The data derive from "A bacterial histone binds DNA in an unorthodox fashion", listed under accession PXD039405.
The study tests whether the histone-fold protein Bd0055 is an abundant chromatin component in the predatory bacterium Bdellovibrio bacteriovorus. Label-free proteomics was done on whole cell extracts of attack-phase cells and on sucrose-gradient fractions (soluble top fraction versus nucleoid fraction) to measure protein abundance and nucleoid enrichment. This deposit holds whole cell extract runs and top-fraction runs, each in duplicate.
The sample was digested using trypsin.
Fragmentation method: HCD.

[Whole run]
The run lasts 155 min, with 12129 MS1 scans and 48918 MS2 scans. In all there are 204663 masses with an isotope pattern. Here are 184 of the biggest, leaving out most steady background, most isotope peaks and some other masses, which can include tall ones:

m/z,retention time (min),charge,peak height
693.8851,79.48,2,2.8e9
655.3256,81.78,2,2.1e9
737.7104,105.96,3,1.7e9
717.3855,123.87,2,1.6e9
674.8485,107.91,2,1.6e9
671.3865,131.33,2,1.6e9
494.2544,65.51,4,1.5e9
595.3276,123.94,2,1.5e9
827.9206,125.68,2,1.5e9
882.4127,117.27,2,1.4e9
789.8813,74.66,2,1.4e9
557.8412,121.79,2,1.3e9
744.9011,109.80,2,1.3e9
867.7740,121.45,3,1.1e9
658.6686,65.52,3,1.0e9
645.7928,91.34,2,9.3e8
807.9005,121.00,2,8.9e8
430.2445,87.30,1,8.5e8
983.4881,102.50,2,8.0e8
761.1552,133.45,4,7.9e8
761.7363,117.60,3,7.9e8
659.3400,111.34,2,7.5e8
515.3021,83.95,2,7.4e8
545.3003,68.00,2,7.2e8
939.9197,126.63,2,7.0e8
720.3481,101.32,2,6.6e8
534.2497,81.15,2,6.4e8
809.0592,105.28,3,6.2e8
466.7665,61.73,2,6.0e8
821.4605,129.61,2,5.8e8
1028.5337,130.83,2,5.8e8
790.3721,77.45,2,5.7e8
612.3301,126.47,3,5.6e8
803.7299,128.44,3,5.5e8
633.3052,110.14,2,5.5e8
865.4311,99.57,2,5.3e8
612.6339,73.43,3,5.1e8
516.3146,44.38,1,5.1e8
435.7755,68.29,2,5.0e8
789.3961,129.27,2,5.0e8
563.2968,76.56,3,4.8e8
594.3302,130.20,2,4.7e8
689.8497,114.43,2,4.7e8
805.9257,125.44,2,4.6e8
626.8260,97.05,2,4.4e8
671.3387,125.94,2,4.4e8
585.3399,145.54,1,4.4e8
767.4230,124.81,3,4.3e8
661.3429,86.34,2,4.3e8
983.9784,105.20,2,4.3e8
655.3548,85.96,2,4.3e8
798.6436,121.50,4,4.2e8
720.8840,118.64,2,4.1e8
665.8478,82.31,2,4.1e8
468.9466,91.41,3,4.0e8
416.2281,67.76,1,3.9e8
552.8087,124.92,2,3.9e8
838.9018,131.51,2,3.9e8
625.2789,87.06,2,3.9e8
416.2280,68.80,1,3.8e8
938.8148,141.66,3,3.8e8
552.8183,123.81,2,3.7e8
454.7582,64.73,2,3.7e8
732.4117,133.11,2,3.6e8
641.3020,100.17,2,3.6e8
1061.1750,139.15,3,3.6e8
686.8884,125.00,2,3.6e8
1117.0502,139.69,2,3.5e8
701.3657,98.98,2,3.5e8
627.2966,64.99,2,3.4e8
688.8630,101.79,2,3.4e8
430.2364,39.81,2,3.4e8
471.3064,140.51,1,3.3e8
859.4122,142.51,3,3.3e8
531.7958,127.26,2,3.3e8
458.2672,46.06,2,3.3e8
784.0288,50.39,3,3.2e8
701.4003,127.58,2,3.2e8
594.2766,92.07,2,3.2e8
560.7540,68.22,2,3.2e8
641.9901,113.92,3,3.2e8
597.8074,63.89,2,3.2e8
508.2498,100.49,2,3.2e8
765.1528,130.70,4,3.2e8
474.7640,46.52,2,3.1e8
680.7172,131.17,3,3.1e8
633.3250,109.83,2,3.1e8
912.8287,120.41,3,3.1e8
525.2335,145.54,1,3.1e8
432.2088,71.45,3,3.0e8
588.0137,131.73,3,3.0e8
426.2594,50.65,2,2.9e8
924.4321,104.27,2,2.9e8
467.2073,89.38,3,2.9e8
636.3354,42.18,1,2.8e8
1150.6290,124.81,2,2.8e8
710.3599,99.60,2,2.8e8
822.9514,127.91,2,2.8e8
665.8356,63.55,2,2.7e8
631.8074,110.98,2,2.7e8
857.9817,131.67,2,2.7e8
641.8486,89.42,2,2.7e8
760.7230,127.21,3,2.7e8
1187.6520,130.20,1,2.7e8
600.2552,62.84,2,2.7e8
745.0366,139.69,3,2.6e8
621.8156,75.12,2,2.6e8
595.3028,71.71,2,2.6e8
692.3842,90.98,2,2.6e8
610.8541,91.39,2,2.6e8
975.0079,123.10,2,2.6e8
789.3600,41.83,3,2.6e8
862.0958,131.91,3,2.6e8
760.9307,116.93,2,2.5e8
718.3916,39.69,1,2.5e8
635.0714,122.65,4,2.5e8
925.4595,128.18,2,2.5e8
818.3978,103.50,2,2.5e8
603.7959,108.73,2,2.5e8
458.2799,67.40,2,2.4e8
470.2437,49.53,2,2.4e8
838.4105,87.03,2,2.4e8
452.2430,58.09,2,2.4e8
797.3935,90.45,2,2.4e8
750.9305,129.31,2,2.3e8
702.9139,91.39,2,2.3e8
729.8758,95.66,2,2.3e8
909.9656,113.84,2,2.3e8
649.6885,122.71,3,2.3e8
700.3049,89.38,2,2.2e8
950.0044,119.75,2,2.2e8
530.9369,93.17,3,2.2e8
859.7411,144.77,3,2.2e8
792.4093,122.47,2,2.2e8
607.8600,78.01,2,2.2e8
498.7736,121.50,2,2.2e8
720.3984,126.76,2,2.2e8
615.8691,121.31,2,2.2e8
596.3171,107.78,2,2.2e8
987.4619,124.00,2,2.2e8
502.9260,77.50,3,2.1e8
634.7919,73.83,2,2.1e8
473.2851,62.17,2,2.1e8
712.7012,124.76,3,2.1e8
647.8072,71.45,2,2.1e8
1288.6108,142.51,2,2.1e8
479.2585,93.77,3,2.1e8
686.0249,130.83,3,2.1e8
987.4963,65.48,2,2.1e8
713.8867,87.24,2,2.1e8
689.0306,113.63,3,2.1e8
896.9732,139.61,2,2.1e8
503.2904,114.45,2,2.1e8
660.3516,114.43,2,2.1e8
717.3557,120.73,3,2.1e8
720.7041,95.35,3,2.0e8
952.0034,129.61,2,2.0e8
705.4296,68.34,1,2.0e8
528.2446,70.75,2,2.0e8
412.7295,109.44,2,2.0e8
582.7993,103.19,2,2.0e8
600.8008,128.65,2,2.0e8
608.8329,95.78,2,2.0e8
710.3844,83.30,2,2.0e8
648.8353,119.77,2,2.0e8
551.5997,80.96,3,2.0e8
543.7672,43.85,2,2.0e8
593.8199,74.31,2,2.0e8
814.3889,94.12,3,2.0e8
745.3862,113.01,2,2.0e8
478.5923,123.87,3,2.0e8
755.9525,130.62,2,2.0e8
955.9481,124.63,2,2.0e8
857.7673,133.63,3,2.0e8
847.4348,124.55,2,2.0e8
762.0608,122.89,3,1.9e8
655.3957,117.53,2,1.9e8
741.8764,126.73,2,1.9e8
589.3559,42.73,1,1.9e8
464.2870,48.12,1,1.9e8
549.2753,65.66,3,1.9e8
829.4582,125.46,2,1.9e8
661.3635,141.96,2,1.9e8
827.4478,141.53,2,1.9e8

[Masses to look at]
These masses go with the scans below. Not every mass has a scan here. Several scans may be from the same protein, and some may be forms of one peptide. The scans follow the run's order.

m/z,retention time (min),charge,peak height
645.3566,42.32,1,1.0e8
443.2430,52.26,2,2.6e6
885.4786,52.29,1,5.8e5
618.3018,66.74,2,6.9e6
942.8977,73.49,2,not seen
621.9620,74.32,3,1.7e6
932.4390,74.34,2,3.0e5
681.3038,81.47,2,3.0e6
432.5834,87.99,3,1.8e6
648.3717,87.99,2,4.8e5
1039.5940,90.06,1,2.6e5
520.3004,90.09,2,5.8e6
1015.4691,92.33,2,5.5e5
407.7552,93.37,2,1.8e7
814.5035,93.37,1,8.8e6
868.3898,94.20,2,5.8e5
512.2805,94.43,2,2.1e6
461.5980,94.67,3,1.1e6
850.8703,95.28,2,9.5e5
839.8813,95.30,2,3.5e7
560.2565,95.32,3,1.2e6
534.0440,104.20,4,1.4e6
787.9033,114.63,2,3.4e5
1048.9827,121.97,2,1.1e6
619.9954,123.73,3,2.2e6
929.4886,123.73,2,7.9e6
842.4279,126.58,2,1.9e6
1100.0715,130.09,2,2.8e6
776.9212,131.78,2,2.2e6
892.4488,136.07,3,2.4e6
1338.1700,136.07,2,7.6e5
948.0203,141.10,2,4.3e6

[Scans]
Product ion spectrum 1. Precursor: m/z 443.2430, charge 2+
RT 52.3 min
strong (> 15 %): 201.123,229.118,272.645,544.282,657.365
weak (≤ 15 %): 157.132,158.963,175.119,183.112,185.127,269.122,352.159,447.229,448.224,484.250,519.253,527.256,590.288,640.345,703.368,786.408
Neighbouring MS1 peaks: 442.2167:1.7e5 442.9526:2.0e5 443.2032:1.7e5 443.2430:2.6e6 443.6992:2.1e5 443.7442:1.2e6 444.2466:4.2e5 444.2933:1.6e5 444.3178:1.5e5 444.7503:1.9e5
Possible identities:
  VEIPGNTR (prob. 0.99)
Identified fragments: {"y1": 175.119, "a2": 201.123, "b2": 229.118, "int(PGN)": 269.122, "y5²⁺": 272.645, "y4": 447.229, "y5-NH3": 527.256, "y5": 544.282, "y6-NH3": 640.345, "y6": 657.365, "y7": 786.408}

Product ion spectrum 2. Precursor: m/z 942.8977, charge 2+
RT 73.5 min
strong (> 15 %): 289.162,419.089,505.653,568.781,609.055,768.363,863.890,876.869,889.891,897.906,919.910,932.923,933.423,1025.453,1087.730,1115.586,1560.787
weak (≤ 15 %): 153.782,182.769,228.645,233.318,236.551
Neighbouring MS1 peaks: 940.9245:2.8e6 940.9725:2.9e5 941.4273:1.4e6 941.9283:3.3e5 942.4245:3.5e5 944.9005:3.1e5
Possible identities: unknown

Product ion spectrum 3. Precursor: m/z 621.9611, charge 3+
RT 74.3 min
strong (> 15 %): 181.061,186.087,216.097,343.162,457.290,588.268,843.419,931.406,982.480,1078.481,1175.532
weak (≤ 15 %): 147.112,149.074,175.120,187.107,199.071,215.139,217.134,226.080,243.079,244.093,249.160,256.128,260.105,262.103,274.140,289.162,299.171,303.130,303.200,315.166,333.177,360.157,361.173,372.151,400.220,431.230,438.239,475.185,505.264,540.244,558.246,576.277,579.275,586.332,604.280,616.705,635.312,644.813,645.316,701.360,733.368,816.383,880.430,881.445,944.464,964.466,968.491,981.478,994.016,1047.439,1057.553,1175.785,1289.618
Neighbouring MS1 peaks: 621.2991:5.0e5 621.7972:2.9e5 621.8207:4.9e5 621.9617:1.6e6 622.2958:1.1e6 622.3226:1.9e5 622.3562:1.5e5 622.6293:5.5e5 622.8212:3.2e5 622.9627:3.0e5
Possible identities:
  SQSSSVIPFDDDEPRGK (prob. 0.99)
Identified fragments: {"y1": 147.112, "y2-NH3": 187.107, "b2-NH3": 199.071, "b2": 216.097, "int(SSS-H2O)": 244.093, "int(SSV-H2O)": 256.128, "int(SSS)": 262.103, "int(SSV)": 274.140, "b3": 303.130, "int(PFD)": 360.157, "int(SSSV)": 361.173, "b4-H2O": 372.151, "y4": 457.290, "int(PFDD)": 475.185, "b6-H2O": 558.246, "y5": 586.332, "y10²⁺": 588.268, "y11²⁺": 644.813, "y11²⁺ M+1": 645.316, "y6": 701.360, "y7": 816.383, "y8": 931.406, "y9": 1078.481, "y10": 1175.532}
Likely interfering peptide: ANLTPELEAER/2 at m/z 621.82, with y1 175.120, b2 186.087, b3 299.171, b4 400.220, y7 843.419, y8 944.464, y9 1057.553

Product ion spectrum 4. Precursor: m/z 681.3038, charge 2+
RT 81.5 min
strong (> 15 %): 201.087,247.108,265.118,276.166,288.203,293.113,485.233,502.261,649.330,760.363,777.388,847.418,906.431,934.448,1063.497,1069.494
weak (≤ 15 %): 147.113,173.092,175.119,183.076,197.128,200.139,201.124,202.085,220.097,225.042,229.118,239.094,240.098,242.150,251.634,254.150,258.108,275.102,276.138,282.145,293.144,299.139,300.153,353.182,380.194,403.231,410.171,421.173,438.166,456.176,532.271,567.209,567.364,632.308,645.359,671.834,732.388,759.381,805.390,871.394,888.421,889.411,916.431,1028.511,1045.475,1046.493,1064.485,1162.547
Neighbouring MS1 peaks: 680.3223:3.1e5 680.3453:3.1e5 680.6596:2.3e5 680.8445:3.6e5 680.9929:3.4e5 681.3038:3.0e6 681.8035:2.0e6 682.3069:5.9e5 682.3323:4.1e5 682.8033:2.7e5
Possible identities:
  EYYEQFPETR (prob. 0.99)
Identified fragments: {"y1": 175.119, "int(EQ-H2O)": 240.098, "int(EQ)": 258.108, "a2": 265.118, "b2-H2O": 275.102, "y2": 276.166, "b2": 293.113, "y6-H2O²⁺": 380.194, "int(YEQ)": 421.173, "b3-H2O": 438.166, "b3": 456.176, "y4-NH3": 485.233, "y4": 502.261, "b4-H2O": 567.209, "y5-NH3": 632.308, "y5": 649.330, "y6-H2O": 759.381, "y6-NH3": 760.363, "y6": 777.388, "y7-H2O": 888.421, "y7-NH3": 889.411, "y7": 906.431, "y8": 1069.494}

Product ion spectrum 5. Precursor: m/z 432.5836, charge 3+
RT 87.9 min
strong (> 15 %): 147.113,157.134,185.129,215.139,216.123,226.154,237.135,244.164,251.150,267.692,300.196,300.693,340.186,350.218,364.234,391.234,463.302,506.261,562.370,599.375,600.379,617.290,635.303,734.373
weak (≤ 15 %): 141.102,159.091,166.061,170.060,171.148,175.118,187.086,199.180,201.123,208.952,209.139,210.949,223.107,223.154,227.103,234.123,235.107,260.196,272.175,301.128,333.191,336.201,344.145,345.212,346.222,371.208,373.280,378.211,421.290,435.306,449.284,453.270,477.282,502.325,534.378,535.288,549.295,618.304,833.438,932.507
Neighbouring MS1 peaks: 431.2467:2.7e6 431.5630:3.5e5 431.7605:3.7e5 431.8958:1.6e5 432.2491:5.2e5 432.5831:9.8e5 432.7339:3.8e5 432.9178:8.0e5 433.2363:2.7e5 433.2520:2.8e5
Possible identities:
  IIHVVVEDFPK (prob. 0.99)
Identified fragments: {"y1": 147.113, "a2": 199.180, "int(HV-CO)": 209.139, "int(IH-CO)": 223.154, "y2-H2O": 226.154, "int(HV)": 237.135, "y2": 244.164, "int(IH)": 251.150, "int(HVV)": 336.201, "int(VED)": 344.145, "b3-H2O": 346.222, "int(IHV)": 350.218, "b3": 364.234, "y3": 391.234, "a4": 435.306, "int(IHVV)": 449.284, "b4": 463.302, "y4": 506.261, "a5": 534.378, "y9²⁺": 535.288, "b5": 562.370, "y5-H2O": 617.290, "y5": 635.303, "y6": 734.373, "y7": 833.438, "y8": 932.507}

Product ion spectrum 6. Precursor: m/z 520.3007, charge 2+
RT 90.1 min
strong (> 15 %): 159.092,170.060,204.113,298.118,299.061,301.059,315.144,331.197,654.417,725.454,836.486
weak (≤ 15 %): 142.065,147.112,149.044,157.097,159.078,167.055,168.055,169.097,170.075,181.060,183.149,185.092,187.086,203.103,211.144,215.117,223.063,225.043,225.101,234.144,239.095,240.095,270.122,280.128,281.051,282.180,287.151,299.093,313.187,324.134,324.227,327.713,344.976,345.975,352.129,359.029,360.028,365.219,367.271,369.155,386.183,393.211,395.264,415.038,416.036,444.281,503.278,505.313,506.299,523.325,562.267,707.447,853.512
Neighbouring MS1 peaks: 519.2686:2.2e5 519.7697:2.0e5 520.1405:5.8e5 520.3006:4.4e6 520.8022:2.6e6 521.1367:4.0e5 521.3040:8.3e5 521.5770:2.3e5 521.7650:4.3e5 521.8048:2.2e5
Possible identities:
  WQAPIIPSK (prob. 0.99)
Identified fragments: {"y1": 147.112, "int(PS-CO)": 157.097, "Imm-W": 159.092, "int(AP)": 169.097, "int(PI-CO)": 183.149, "int(PS)": 185.092, "int(PI)": 211.144, "y2": 234.144, "int(API)": 282.180, "a2": 287.151, "b2-NH3": 298.118, "y3-H2O": 313.187, "b2": 315.144, "int(PII)": 324.227, "y6²⁺": 327.713, "y3": 331.197, "b3-NH3": 369.155, "b3": 386.183, "int(APII)": 395.264, "y4": 444.281, "y6": 654.417, "y7-H2O": 707.447, "y7": 725.454, "y8-NH3": 836.486, "y8": 853.512}

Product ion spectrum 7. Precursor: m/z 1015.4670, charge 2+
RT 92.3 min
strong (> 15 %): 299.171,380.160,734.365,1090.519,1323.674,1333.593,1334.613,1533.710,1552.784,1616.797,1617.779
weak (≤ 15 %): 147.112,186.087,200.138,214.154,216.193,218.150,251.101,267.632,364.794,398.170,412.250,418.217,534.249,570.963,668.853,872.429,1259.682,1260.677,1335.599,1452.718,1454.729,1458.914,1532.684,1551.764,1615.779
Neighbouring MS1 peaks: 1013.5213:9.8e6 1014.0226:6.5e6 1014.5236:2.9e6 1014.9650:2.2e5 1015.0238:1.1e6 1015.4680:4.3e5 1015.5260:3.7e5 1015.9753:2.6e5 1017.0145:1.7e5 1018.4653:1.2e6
Possible identities:
  FSYVAQGGEPC(cam)VTVC(cam)AQR selected as M+1 (prob. 0.90)
Identified fragments: {"int(VAQ)": 299.171, "b3-H2O": 380.160, "b3": 398.170, "y4": 534.249, "y6": 734.365, "y9": 1090.519, "y12": 1333.593, "y14": 1532.684}

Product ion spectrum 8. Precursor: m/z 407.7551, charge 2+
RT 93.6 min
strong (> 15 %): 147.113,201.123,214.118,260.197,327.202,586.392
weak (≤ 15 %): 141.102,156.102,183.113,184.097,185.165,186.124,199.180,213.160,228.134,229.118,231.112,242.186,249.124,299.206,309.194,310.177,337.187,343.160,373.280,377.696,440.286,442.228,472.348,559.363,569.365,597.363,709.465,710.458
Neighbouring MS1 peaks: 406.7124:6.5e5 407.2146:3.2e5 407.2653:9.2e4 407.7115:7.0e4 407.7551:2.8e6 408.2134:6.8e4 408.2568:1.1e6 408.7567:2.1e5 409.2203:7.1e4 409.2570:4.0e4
Possible identities:
  DINVLIK (prob. 0.99)
Identified fragments: {"y1": 147.113, "int(VL-CO)": 185.165, "int(NV-CO)": 186.124, "a2": 201.123, "int(VL)": 213.160, "int(NV)": 214.118, "int(IN)": 228.134, "b2": 229.118, "y2-H2O": 242.186, "y2": 260.197, "int(INV)": 327.202, "b3": 343.160, "y3": 373.280, "int(INVL)": 440.286, "b4": 442.228, "y4": 472.348, "y5-NH3": 569.365, "y5": 586.392}

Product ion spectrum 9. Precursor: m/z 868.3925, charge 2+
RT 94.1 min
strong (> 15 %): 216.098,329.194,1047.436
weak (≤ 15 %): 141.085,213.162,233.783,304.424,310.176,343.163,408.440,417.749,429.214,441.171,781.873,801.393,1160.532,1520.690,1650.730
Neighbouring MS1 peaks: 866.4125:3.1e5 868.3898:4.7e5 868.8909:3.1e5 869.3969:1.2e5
Possible identities:
  SQSSSVIPFDDDE(cam)PR (prob. 0.10)
  SQSSSVIPFDDD(cam)EPR (prob. 0.05)
  SQSSSVIPFD(cam)DDEPR (prob. 0.05)
  SQSSSVIPFDD(cam)DEPR (prob. 0.05)
  other (prob. 0.75)
Identified fragments, assuming the first: {"int(VI)": 213.162, "b2": 216.098, "y8": 1047.436, "y9": 1160.532, "y13": 1520.690}

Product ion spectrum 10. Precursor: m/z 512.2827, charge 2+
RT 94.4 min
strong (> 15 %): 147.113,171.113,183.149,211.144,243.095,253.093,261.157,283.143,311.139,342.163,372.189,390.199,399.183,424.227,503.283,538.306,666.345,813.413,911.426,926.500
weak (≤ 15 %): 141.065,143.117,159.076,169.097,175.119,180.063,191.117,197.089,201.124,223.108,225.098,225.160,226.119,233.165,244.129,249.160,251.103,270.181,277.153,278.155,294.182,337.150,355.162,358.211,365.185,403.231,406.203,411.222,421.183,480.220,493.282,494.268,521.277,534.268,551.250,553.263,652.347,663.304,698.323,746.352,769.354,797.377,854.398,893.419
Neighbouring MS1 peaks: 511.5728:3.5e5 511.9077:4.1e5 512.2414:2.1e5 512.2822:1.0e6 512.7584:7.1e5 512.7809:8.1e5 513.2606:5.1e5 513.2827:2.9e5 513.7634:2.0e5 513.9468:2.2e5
Possible identities:
  PLFYIENK (prob. 0.90)
Identified fragments: {"y1": 147.113, "a2": 183.149, "b2": 211.144, "y2-NH3": 244.129, "int(YI-CO)": 249.160, "y2": 261.157, "int(YI)": 277.153, "int(FY-CO)": 283.143, "int(FY)": 311.139, "b3": 358.211, "y3-H2O": 372.189, "y3": 390.199, "int(LFY)": 424.227, "a4": 493.282, "y4": 503.283, "b4": 521.277, "int(FYIE)": 553.263, "y5": 666.345, "y6": 813.413, "y7": 926.500}

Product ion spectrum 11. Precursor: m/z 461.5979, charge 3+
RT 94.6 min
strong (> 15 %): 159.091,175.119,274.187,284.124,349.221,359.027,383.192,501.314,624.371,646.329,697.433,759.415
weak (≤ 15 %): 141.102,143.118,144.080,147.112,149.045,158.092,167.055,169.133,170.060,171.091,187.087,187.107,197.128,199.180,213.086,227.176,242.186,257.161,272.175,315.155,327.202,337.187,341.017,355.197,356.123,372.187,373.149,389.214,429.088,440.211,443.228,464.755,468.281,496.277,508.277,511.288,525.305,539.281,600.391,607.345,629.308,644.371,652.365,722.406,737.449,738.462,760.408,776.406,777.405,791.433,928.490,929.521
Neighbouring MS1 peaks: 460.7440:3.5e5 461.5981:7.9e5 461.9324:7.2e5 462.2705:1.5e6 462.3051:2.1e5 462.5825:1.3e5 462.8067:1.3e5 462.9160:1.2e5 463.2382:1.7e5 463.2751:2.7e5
Possible identities:
  LKPDAVIWADVR (prob. 0.99)
Identified fragments: {"y1-NH3": 158.092, "Imm-W": 159.091, "y1": 175.119, "int(PD)": 213.086, "b2": 242.186, "y2-NH3": 257.161, "y2": 274.187, "int(PDA)": 284.124, "y5-NH3²⁺": 315.155, "y3-NH3": 372.187, "int(WAD)": 373.149, "int(PDAV)": 383.192, "y3": 389.214, "y4-NH3": 443.228, "int(PDAVI)": 496.277, "b5-NH3": 508.277, "b5": 525.305, "b6-NH3": 607.345, "b6": 624.371, "y5-NH3": 629.308, "y5": 646.329, "b7": 737.449, "y6": 759.415, "y8": 929.521}

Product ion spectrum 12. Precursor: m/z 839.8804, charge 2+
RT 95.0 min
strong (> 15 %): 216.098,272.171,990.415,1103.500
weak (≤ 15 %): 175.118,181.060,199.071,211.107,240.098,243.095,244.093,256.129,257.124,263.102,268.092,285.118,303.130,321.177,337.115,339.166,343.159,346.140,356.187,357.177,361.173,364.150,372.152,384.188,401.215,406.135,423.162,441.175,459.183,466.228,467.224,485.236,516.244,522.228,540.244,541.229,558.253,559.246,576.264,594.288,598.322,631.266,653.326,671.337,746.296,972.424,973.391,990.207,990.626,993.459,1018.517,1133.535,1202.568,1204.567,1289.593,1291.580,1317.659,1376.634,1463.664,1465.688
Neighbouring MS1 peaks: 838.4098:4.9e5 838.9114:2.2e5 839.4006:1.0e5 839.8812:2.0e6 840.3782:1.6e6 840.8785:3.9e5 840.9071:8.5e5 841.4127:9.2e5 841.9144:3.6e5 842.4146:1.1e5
Against scan 3, this peptide measures about 185.12 Da lighter. Recurring here: that scan's b2 and b3. Moved by the same mass: that scan's y4 to 272.171 (y2 here), y5 to 401.215 (y3 here), y6 to 516.244 (y4 here), y7 to 631.266 (y5 here), y8 to 746.296 (y6 here).
Possible identities:
  SQSSSVIPFDDDEPR (prob. 0.99)
Identified fragments: {"y1": 175.118, "b2-NH3": 199.071, "b2": 216.098, "int(FD)": 263.102, "y2": 272.171, "b3-H2O": 285.118, "b3": 303.130, "int(SSSV)": 361.173, "b4-H2O": 372.152, "y3-NH3": 384.188, "y3": 401.215, "b5-H2O": 459.183, "y4": 516.244, "b6-H2O": 558.253, "b6": 576.264, "y5": 631.266, "b7-H2O": 671.337, "y6": 746.296, "y8-NH3": 973.391, "y8": 990.415, "y9": 1103.500, "y10": 1202.568, "y11": 1289.593, "y12": 1376.634, "y13": 1463.664}

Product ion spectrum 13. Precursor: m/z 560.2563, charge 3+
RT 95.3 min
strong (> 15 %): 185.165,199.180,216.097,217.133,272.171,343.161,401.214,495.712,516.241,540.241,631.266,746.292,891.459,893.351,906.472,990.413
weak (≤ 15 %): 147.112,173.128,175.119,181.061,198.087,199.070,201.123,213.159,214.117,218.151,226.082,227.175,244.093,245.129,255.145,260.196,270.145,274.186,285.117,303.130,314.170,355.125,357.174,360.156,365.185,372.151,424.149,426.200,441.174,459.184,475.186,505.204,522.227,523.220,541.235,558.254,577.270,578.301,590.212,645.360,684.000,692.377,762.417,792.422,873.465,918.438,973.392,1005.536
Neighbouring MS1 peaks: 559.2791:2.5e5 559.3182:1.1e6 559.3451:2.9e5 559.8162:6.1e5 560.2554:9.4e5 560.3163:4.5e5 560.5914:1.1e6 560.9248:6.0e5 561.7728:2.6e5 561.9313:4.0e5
Same neutral mass as scan 12, at another charge and at about the same time. The peaks in common include scan 12's b3, y1, y2, y3, y4, y5, y6 and y8.
Possible identities:
  SQSSSVIPFDDDEPR (prob. 0.99)
Identified fragments: {"y1": 175.119, "int(VI-CO)": 185.165, "b2-H2O": 198.087, "b2-NH3": 199.070, "int(VI)": 213.159, "b2": 216.097, "int(PF-CO)": 217.133, "int(PF)": 245.129, "y2-NH3": 255.145, "y2": 272.171, "b3-H2O": 285.117, "b3": 303.130, "int(PFD)": 360.156, "b4-H2O": 372.151, "y3": 401.214, "b5-H2O": 459.184, "y8²⁺": 495.712, "y4": 516.241, "b6-H2O": 558.254, "int(PFDDD)": 590.212, "y5": 631.266, "y6": 746.292, "y7": 893.351, "y8-NH3": 973.392, "y8": 990.413}

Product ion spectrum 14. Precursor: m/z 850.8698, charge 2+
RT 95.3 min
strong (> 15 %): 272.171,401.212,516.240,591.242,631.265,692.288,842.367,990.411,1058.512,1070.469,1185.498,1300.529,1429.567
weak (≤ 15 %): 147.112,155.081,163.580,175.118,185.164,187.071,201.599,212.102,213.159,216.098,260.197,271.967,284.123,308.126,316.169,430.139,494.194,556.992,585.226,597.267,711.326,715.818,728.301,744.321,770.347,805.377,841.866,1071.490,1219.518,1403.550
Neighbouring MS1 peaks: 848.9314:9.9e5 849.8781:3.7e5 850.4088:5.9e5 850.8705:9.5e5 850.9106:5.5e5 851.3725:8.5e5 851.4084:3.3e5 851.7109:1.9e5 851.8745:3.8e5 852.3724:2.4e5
Possible identities: no confident match

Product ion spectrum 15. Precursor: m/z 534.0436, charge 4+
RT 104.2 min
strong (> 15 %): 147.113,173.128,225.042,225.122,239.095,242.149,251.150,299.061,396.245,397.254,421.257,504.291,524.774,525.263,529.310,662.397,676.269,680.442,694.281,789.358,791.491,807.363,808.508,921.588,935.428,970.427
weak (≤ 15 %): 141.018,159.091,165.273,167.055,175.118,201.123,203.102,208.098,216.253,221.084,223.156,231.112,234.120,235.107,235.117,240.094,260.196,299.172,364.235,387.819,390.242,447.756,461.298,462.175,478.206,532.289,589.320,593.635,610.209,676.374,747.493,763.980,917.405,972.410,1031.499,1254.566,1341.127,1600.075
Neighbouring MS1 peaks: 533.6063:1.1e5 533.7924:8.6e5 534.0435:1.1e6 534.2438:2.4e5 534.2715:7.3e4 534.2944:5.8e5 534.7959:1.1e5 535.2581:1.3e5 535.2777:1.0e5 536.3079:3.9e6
Possible identities:
  LQPHNEESLYLQGLIHLK selected as M+1 (prob. 0.90)
Identified fragments: {"y1": 147.113, "b2-NH3": 225.122, "b2": 242.149, "y2": 260.196, "int(LQG)": 299.172, "int(LIH)": 364.235, "y7-NH3²⁺": 396.245, "y3": 397.254, "int(GLIH)": 421.257, "y8²⁺": 461.298, "int(PHNE)": 478.206, "y6": 680.442, "int(PHNEES)": 694.281, "y7": 808.508, "b8-H2O": 917.405, "y8": 921.588, "b8": 935.428}

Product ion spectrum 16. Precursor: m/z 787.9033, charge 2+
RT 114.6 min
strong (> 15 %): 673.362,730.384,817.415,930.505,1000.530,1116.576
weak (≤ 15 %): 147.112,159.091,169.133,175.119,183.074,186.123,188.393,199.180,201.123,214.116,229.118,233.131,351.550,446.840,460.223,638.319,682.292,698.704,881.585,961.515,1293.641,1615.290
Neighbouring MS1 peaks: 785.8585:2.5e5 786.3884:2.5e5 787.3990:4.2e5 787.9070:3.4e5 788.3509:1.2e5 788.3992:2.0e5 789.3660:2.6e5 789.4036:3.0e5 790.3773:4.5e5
Possible identities:
  LDTQWLSGAAINER selected as M+1 (prob. 0.99)
Identified fragments: {"Imm-W": 159.091, "y1": 175.119, "a2": 201.123, "b2": 229.118, "y6": 673.362, "y7": 730.384, "y8": 817.415, "y9": 930.505, "y10": 1116.576}

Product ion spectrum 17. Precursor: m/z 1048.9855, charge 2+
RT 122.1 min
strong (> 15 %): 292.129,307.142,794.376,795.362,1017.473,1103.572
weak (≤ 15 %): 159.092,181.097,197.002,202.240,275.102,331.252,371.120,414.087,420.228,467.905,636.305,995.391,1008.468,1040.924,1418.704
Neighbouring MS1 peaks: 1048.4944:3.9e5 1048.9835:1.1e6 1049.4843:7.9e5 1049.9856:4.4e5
Possible identities:
  YQGDSEWQPLVSATDIC(cam)K (prob. 0.90)
Identified fragments: {"Imm-W": 159.092, "b2-NH3": 275.102, "b2": 292.129, "y2": 307.142, "y3": 420.228, "y5": 636.305, "y7": 794.376, "y10": 1103.572}

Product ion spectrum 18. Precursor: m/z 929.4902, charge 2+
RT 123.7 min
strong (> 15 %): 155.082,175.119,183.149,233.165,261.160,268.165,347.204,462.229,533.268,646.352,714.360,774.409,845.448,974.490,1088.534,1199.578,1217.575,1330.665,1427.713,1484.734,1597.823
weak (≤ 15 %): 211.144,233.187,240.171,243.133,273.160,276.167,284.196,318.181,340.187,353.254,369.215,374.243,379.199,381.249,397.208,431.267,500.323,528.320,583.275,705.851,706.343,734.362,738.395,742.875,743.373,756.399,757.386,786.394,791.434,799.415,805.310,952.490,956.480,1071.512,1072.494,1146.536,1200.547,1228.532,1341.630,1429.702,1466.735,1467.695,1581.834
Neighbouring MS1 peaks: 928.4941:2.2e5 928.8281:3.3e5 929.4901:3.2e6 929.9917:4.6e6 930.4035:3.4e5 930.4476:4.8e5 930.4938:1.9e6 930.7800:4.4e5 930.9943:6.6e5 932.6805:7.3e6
Possible identities:
  IFLGPIENEAQLADATR (prob. 0.99)
Identified fragments: {"int(GP)": 155.082, "y1": 175.119, "int(PI-CO)": 183.149, "int(PI)": 211.144, "a2": 233.165, "int(IE)": 243.133, "b2": 261.160, "int(LGP)": 268.165, "y2": 276.167, "int(FLG)": 318.181, "int(PIE)": 340.187, "y3": 347.204, "b3": 374.243, "int(LGPI)": 381.249, "int(GPIE)": 397.208, "b4": 431.267, "y4": 462.229, "a5": 500.323, "b5": 528.320, "y5": 533.268, "int(PIENE)": 583.275, "y6": 646.352, "y13-NH3²⁺": 705.851, "y13²⁺": 714.360, "y14-NH3²⁺": 734.362, "y14²⁺": 742.875, "y14²⁺ M+1": 743.373, "y7-H2O": 756.399, "y7-NH3": 757.386, "y7": 774.409, "y15²⁺": 799.415, "y8": 845.448, "y9-H2O": 956.480, "y9": 974.490, "y10-NH3": 1071.512, "y10": 1088.534, "y11-NH3": 1200.547, "y11": 1217.575, "y12": 1330.665, "y13": 1427.713, "y14-H2O": 1466.735, "y14-NH3": 1467.695, "y14": 1484.734, "y15": 1597.823}

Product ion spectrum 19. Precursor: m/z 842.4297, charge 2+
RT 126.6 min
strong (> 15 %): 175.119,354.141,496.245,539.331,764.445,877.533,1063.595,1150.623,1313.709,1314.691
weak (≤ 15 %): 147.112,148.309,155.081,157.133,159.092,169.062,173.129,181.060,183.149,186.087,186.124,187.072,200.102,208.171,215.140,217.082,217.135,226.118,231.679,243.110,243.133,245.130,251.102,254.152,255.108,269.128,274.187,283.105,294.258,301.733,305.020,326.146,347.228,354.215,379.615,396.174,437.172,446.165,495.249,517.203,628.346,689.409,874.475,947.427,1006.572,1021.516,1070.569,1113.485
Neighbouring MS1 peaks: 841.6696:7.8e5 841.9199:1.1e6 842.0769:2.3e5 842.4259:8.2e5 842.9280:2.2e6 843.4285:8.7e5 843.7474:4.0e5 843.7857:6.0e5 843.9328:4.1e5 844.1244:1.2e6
Possible identities:
  GAAGNYSGEIPFFVVR (prob. 0.99)
Identified fragments: {"int(GE-H2O)": 169.062, "y1": 175.119, "int(GE)": 187.072, "b3": 200.102, "int(EI-CO)": 215.140, "int(PF-CO)": 217.135, "int(AGN)": 243.110, "int(EI)": 243.133, "int(PF)": 245.130, "int(YS)": 251.102, "y2": 274.187, "b5-NH3": 354.141, "b6-NH3": 517.203, "y6": 764.445, "y7": 877.533, "y8": 1006.572, "y9": 1063.595, "y10": 1150.623, "y11": 1313.709}

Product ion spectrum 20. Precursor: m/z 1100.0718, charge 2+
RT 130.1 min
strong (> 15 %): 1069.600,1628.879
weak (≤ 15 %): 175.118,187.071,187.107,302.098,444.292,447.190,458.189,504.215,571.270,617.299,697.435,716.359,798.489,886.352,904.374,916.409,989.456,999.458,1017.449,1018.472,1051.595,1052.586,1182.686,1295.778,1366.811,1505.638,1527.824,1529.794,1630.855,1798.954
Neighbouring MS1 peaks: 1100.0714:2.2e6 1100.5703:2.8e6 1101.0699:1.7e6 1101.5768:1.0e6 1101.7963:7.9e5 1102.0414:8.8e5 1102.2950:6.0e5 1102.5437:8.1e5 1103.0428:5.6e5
Possible identities: unidentified

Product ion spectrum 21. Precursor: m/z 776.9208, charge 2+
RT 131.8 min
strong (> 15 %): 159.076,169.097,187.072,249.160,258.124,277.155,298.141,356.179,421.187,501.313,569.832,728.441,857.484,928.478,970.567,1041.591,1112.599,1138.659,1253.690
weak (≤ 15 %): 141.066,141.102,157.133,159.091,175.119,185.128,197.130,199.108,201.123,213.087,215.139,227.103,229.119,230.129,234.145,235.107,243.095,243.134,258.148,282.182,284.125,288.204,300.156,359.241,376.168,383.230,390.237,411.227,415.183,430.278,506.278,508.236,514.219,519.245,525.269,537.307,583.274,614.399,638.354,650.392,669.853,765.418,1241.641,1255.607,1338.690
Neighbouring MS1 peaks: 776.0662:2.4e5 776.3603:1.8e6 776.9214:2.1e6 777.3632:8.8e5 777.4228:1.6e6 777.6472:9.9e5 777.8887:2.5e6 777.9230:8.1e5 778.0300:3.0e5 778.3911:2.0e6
Possible identities:
  GELDPALENLAAALR (prob. 0.99)
Identified fragments: {"int(PA-CO)": 141.102, "int(AL-CO)": 157.133, "a2": 159.076, "int(PA)": 169.097, "y1": 175.119, "int(AL)": 185.128, "b2": 187.072, "int(LD-CO)": 201.123, "int(DP)": 213.087, "int(EL-CO)": 215.139, "int(LD)": 229.119, "int(EL)": 243.134, "int(PAL)": 282.182, "int(DPA)": 284.125, "y2": 288.204, "b3": 300.156, "y3": 359.241, "int(PALE)": 411.227, "b4": 415.183, "y4": 430.278, "y5": 501.313, "int(PALEN)": 525.269, "y11²⁺": 569.832, "b6": 583.274, "y6": 614.399, "int(PALENL)": 638.354, "y7": 728.441, "y8": 857.484, "y9": 970.567, "y11": 1138.659, "y12": 1253.690}
Likely interfering peptide: TDPEAIYDLFGVSK/2 at m/z 777.89, with y2 234.145, y4 390.237, b5 514.219, y5 537.307, y6 650.392, y7 765.418, y8 928.478, y10 1112.599, y11 1241.641, y12 1338.690

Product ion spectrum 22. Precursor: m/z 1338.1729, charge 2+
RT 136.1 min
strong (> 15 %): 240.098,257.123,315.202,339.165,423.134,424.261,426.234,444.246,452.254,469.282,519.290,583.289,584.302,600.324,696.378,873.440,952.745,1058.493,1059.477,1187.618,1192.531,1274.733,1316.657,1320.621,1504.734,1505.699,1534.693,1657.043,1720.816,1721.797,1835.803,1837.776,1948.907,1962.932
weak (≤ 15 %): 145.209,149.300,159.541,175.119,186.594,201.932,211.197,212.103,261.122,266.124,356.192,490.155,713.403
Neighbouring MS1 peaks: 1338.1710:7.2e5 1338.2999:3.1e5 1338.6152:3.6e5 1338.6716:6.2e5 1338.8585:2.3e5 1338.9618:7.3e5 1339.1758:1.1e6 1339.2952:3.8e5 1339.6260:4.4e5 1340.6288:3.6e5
Possible identities:
  QQVLMILESEGMEPYEQILEPAK (prob. 0.99)
Identified fragments: {"b2-NH3": 240.098, "b2": 257.123, "int(PY)": 261.122, "y3": 315.202, "b3-NH3": 339.165, "b3": 356.192, "y4-H2O": 426.234, "y4": 444.246, "b4-NH3": 452.254, "b4": 469.282, "b5-NH3": 583.289, "b5": 600.324, "b6-NH3": 696.378, "b6": 713.403, "y10": 1187.618, "y11": 1316.657, "y13": 1504.734, "y15": 1720.816, "y17": 1962.932}

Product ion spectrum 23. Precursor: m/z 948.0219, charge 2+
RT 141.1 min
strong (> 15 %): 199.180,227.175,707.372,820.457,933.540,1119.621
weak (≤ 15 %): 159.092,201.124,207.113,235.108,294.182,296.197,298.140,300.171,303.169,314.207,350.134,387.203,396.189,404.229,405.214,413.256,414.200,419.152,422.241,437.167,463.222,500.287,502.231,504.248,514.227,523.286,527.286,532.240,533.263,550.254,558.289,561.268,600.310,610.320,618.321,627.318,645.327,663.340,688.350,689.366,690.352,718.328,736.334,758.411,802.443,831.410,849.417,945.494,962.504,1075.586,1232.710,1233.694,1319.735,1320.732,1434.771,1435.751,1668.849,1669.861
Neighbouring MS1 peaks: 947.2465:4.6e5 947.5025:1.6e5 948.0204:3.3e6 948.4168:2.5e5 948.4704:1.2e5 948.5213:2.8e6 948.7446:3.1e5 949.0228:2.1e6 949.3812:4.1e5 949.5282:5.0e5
Possible identities:
  LLSFDSLWILPSTQFK (prob. 0.99)
Identified fragments: {"Imm-W": 159.092, "a2": 199.180, "int(LS)": 201.124, "int(SF-CO)": 207.113, "b2": 227.175, "int(SF)": 235.108, "y2": 294.182, "b3-H2O": 296.197, "int(LW)": 300.171, "b3": 314.207, "int(SFD)": 350.134, "int(SLW)": 387.203, "y3-H2O": 404.229, "y3-NH3": 405.214, "int(LWI)": 413.256, "int(PSTQ)": 414.200, "y3": 422.241, "int(SFDS)": 437.167, "int(LSFD)": 463.222, "int(SLWI)": 500.287, "int(DSLW)": 502.231, "y4": 523.286, "b5-H2O": 558.289, "int(PSTQF)": 561.268, "y5": 610.320, "b6-H2O": 645.327, "b6": 663.340, "y6-H2O": 689.366, "y6-NH3": 690.352, "y6": 707.372, "b7-H2O": 758.411, "y7-H2O": 802.443, "y7": 820.457, "y8": 933.540, "b8": 962.504, "b9": 1075.586, "y9": 1119.621, "y10": 1232.710, "y11": 1319.735, "y11 M+1": 1320.732, "y12": 1434.771, "y14": 1668.849}

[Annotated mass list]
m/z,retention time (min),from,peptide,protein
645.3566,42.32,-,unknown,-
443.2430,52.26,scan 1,VEIPGNTR,Cupin type-2 domain-containing protein (Q6MPI3)
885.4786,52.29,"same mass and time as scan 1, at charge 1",VEIPGNTR,Cupin type-2 domain-containing protein (Q6MPI3)
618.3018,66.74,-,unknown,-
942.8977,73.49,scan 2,unknown,-
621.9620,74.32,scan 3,SQSSSVIPFDDDEPRGK,Methyl accepting chemotaxis protein (Q6MLY1)
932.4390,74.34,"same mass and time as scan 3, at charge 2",SQSSSVIPFDDDEPRGK,Methyl accepting chemotaxis protein (Q6MLY1)
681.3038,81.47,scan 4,EYYEQFPETR,Uncharacterized protein (Q6MRA8)
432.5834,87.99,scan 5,IIHVVVEDFPK,Putative N-acetylglucosaminyltransferase (Q6MMG0)
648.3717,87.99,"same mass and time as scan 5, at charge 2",IIHVVVEDFPK,Putative N-acetylglucosaminyltransferase (Q6MMG0)
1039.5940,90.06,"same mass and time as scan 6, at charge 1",WQAPIIPSK,Cupin type-2 domain-containing protein (Q6MPI3)
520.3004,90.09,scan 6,WQAPIIPSK,Cupin type-2 domain-containing protein (Q6MPI3)
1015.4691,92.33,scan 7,FSYVAQGGEPC(cam)VTVC(cam)AQR selected as M+1,Cupin type-2 domain-containing protein (Q6MPI3)
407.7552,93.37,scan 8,DINVLIK,Methyl accepting chemotaxis protein (Q6MLY1)
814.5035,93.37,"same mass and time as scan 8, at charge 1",DINVLIK,Methyl accepting chemotaxis protein (Q6MLY1)
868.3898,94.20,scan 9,SQSSSVIPFDDDE(cam)PR (only a guess),"Methyl accepting chemotaxis protein (Q6MLY1), if the peptide is right"
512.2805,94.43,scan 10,PLFYIENK,Putative N-acetylglucosaminyltransferase (Q6MMG0)
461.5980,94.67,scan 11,LKPDAVIWADVR,Uncharacterized protein (Q6MRA8)
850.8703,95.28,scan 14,unknown,-
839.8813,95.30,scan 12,SQSSSVIPFDDDEPR,Methyl accepting chemotaxis protein (Q6MLY1)
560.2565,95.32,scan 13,SQSSSVIPFDDDEPR,Methyl accepting chemotaxis protein (Q6MLY1)
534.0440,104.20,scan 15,LQPHNEESLYLQGLIHLK selected as M+1,Uncharacterized protein (Q6MHF0)
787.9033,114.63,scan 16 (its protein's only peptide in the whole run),LDTQWLSGAAINER selected as M+1,HTTM domain-containing protein (Q6MJA7) (rests on one peptide)
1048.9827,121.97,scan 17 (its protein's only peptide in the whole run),YQGDSEWQPLVSATDIC(cam)K,HTTM domain-containing protein (Q6MJA7) (rests on one peptide)
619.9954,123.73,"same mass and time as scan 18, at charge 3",IFLGPIENEAQLADATR,Uncharacterized protein (Q6MRA8)
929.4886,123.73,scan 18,IFLGPIENEAQLADATR,Uncharacterized protein (Q6MRA8)
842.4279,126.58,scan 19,GAAGNYSGEIPFFVVR,Uncharacterized protein (Q6MHF0)
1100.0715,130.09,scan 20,unknown,-
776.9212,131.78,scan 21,GELDPALENLAAALR,Uncharacterized protein (Q6MHF0)
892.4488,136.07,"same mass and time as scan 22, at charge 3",QQVLMILESEGMEPYEQILEPAK,Cupin type-2 domain-containing protein (Q6MPI3)
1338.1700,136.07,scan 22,QQVLMILESEGMEPYEQILEPAK,Cupin type-2 domain-containing protein (Q6MPI3)
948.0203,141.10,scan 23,LLSFDSLWILPSTQFK,Uncharacterized protein (Q6MRA8)

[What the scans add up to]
- Scans 1, 6, 7 and 22: 4 peptides of Cupin type-2 domain-containing protein (Bd0870, Q6MPI3). These scans cover residues 6-37 and 74-99 of its 101 residues.
- Scans 3, 8, 12 and 13: 3 peptides of Methyl accepting chemotaxis protein (Bd1872, Q6MLY1). These scans cover residues 50-56 and 199-215 of its 222 residues. Scan 9 may belong here too.
- Scans 4, 11, 18 and 23: 4 peptides of Uncharacterized protein (Bd0183, Q6MRA8). These scans cover residues 67-78, 138-147, 208-223 and 254-270 of its 294 residues.
- Scans 5 and 10: 2 peptides of Putative N-acetylglucosaminyltransferase (Bd1672, Q6MMG0). These scans cover residues 44-51 and 61-71 of its 275 residues.
- Scans 15, 19 and 21: 3 peptides of Uncharacterized protein (Bd3599, Q6MHF0). These scans cover residues 148-180 and 347-362 of its 513 residues.
- Scans 16 and 17: 2 peptides of HTTM domain-containing protein (Bd2874, Q6MJA7). These scans cover residues 156-169 and 363-380 of its 407 residues.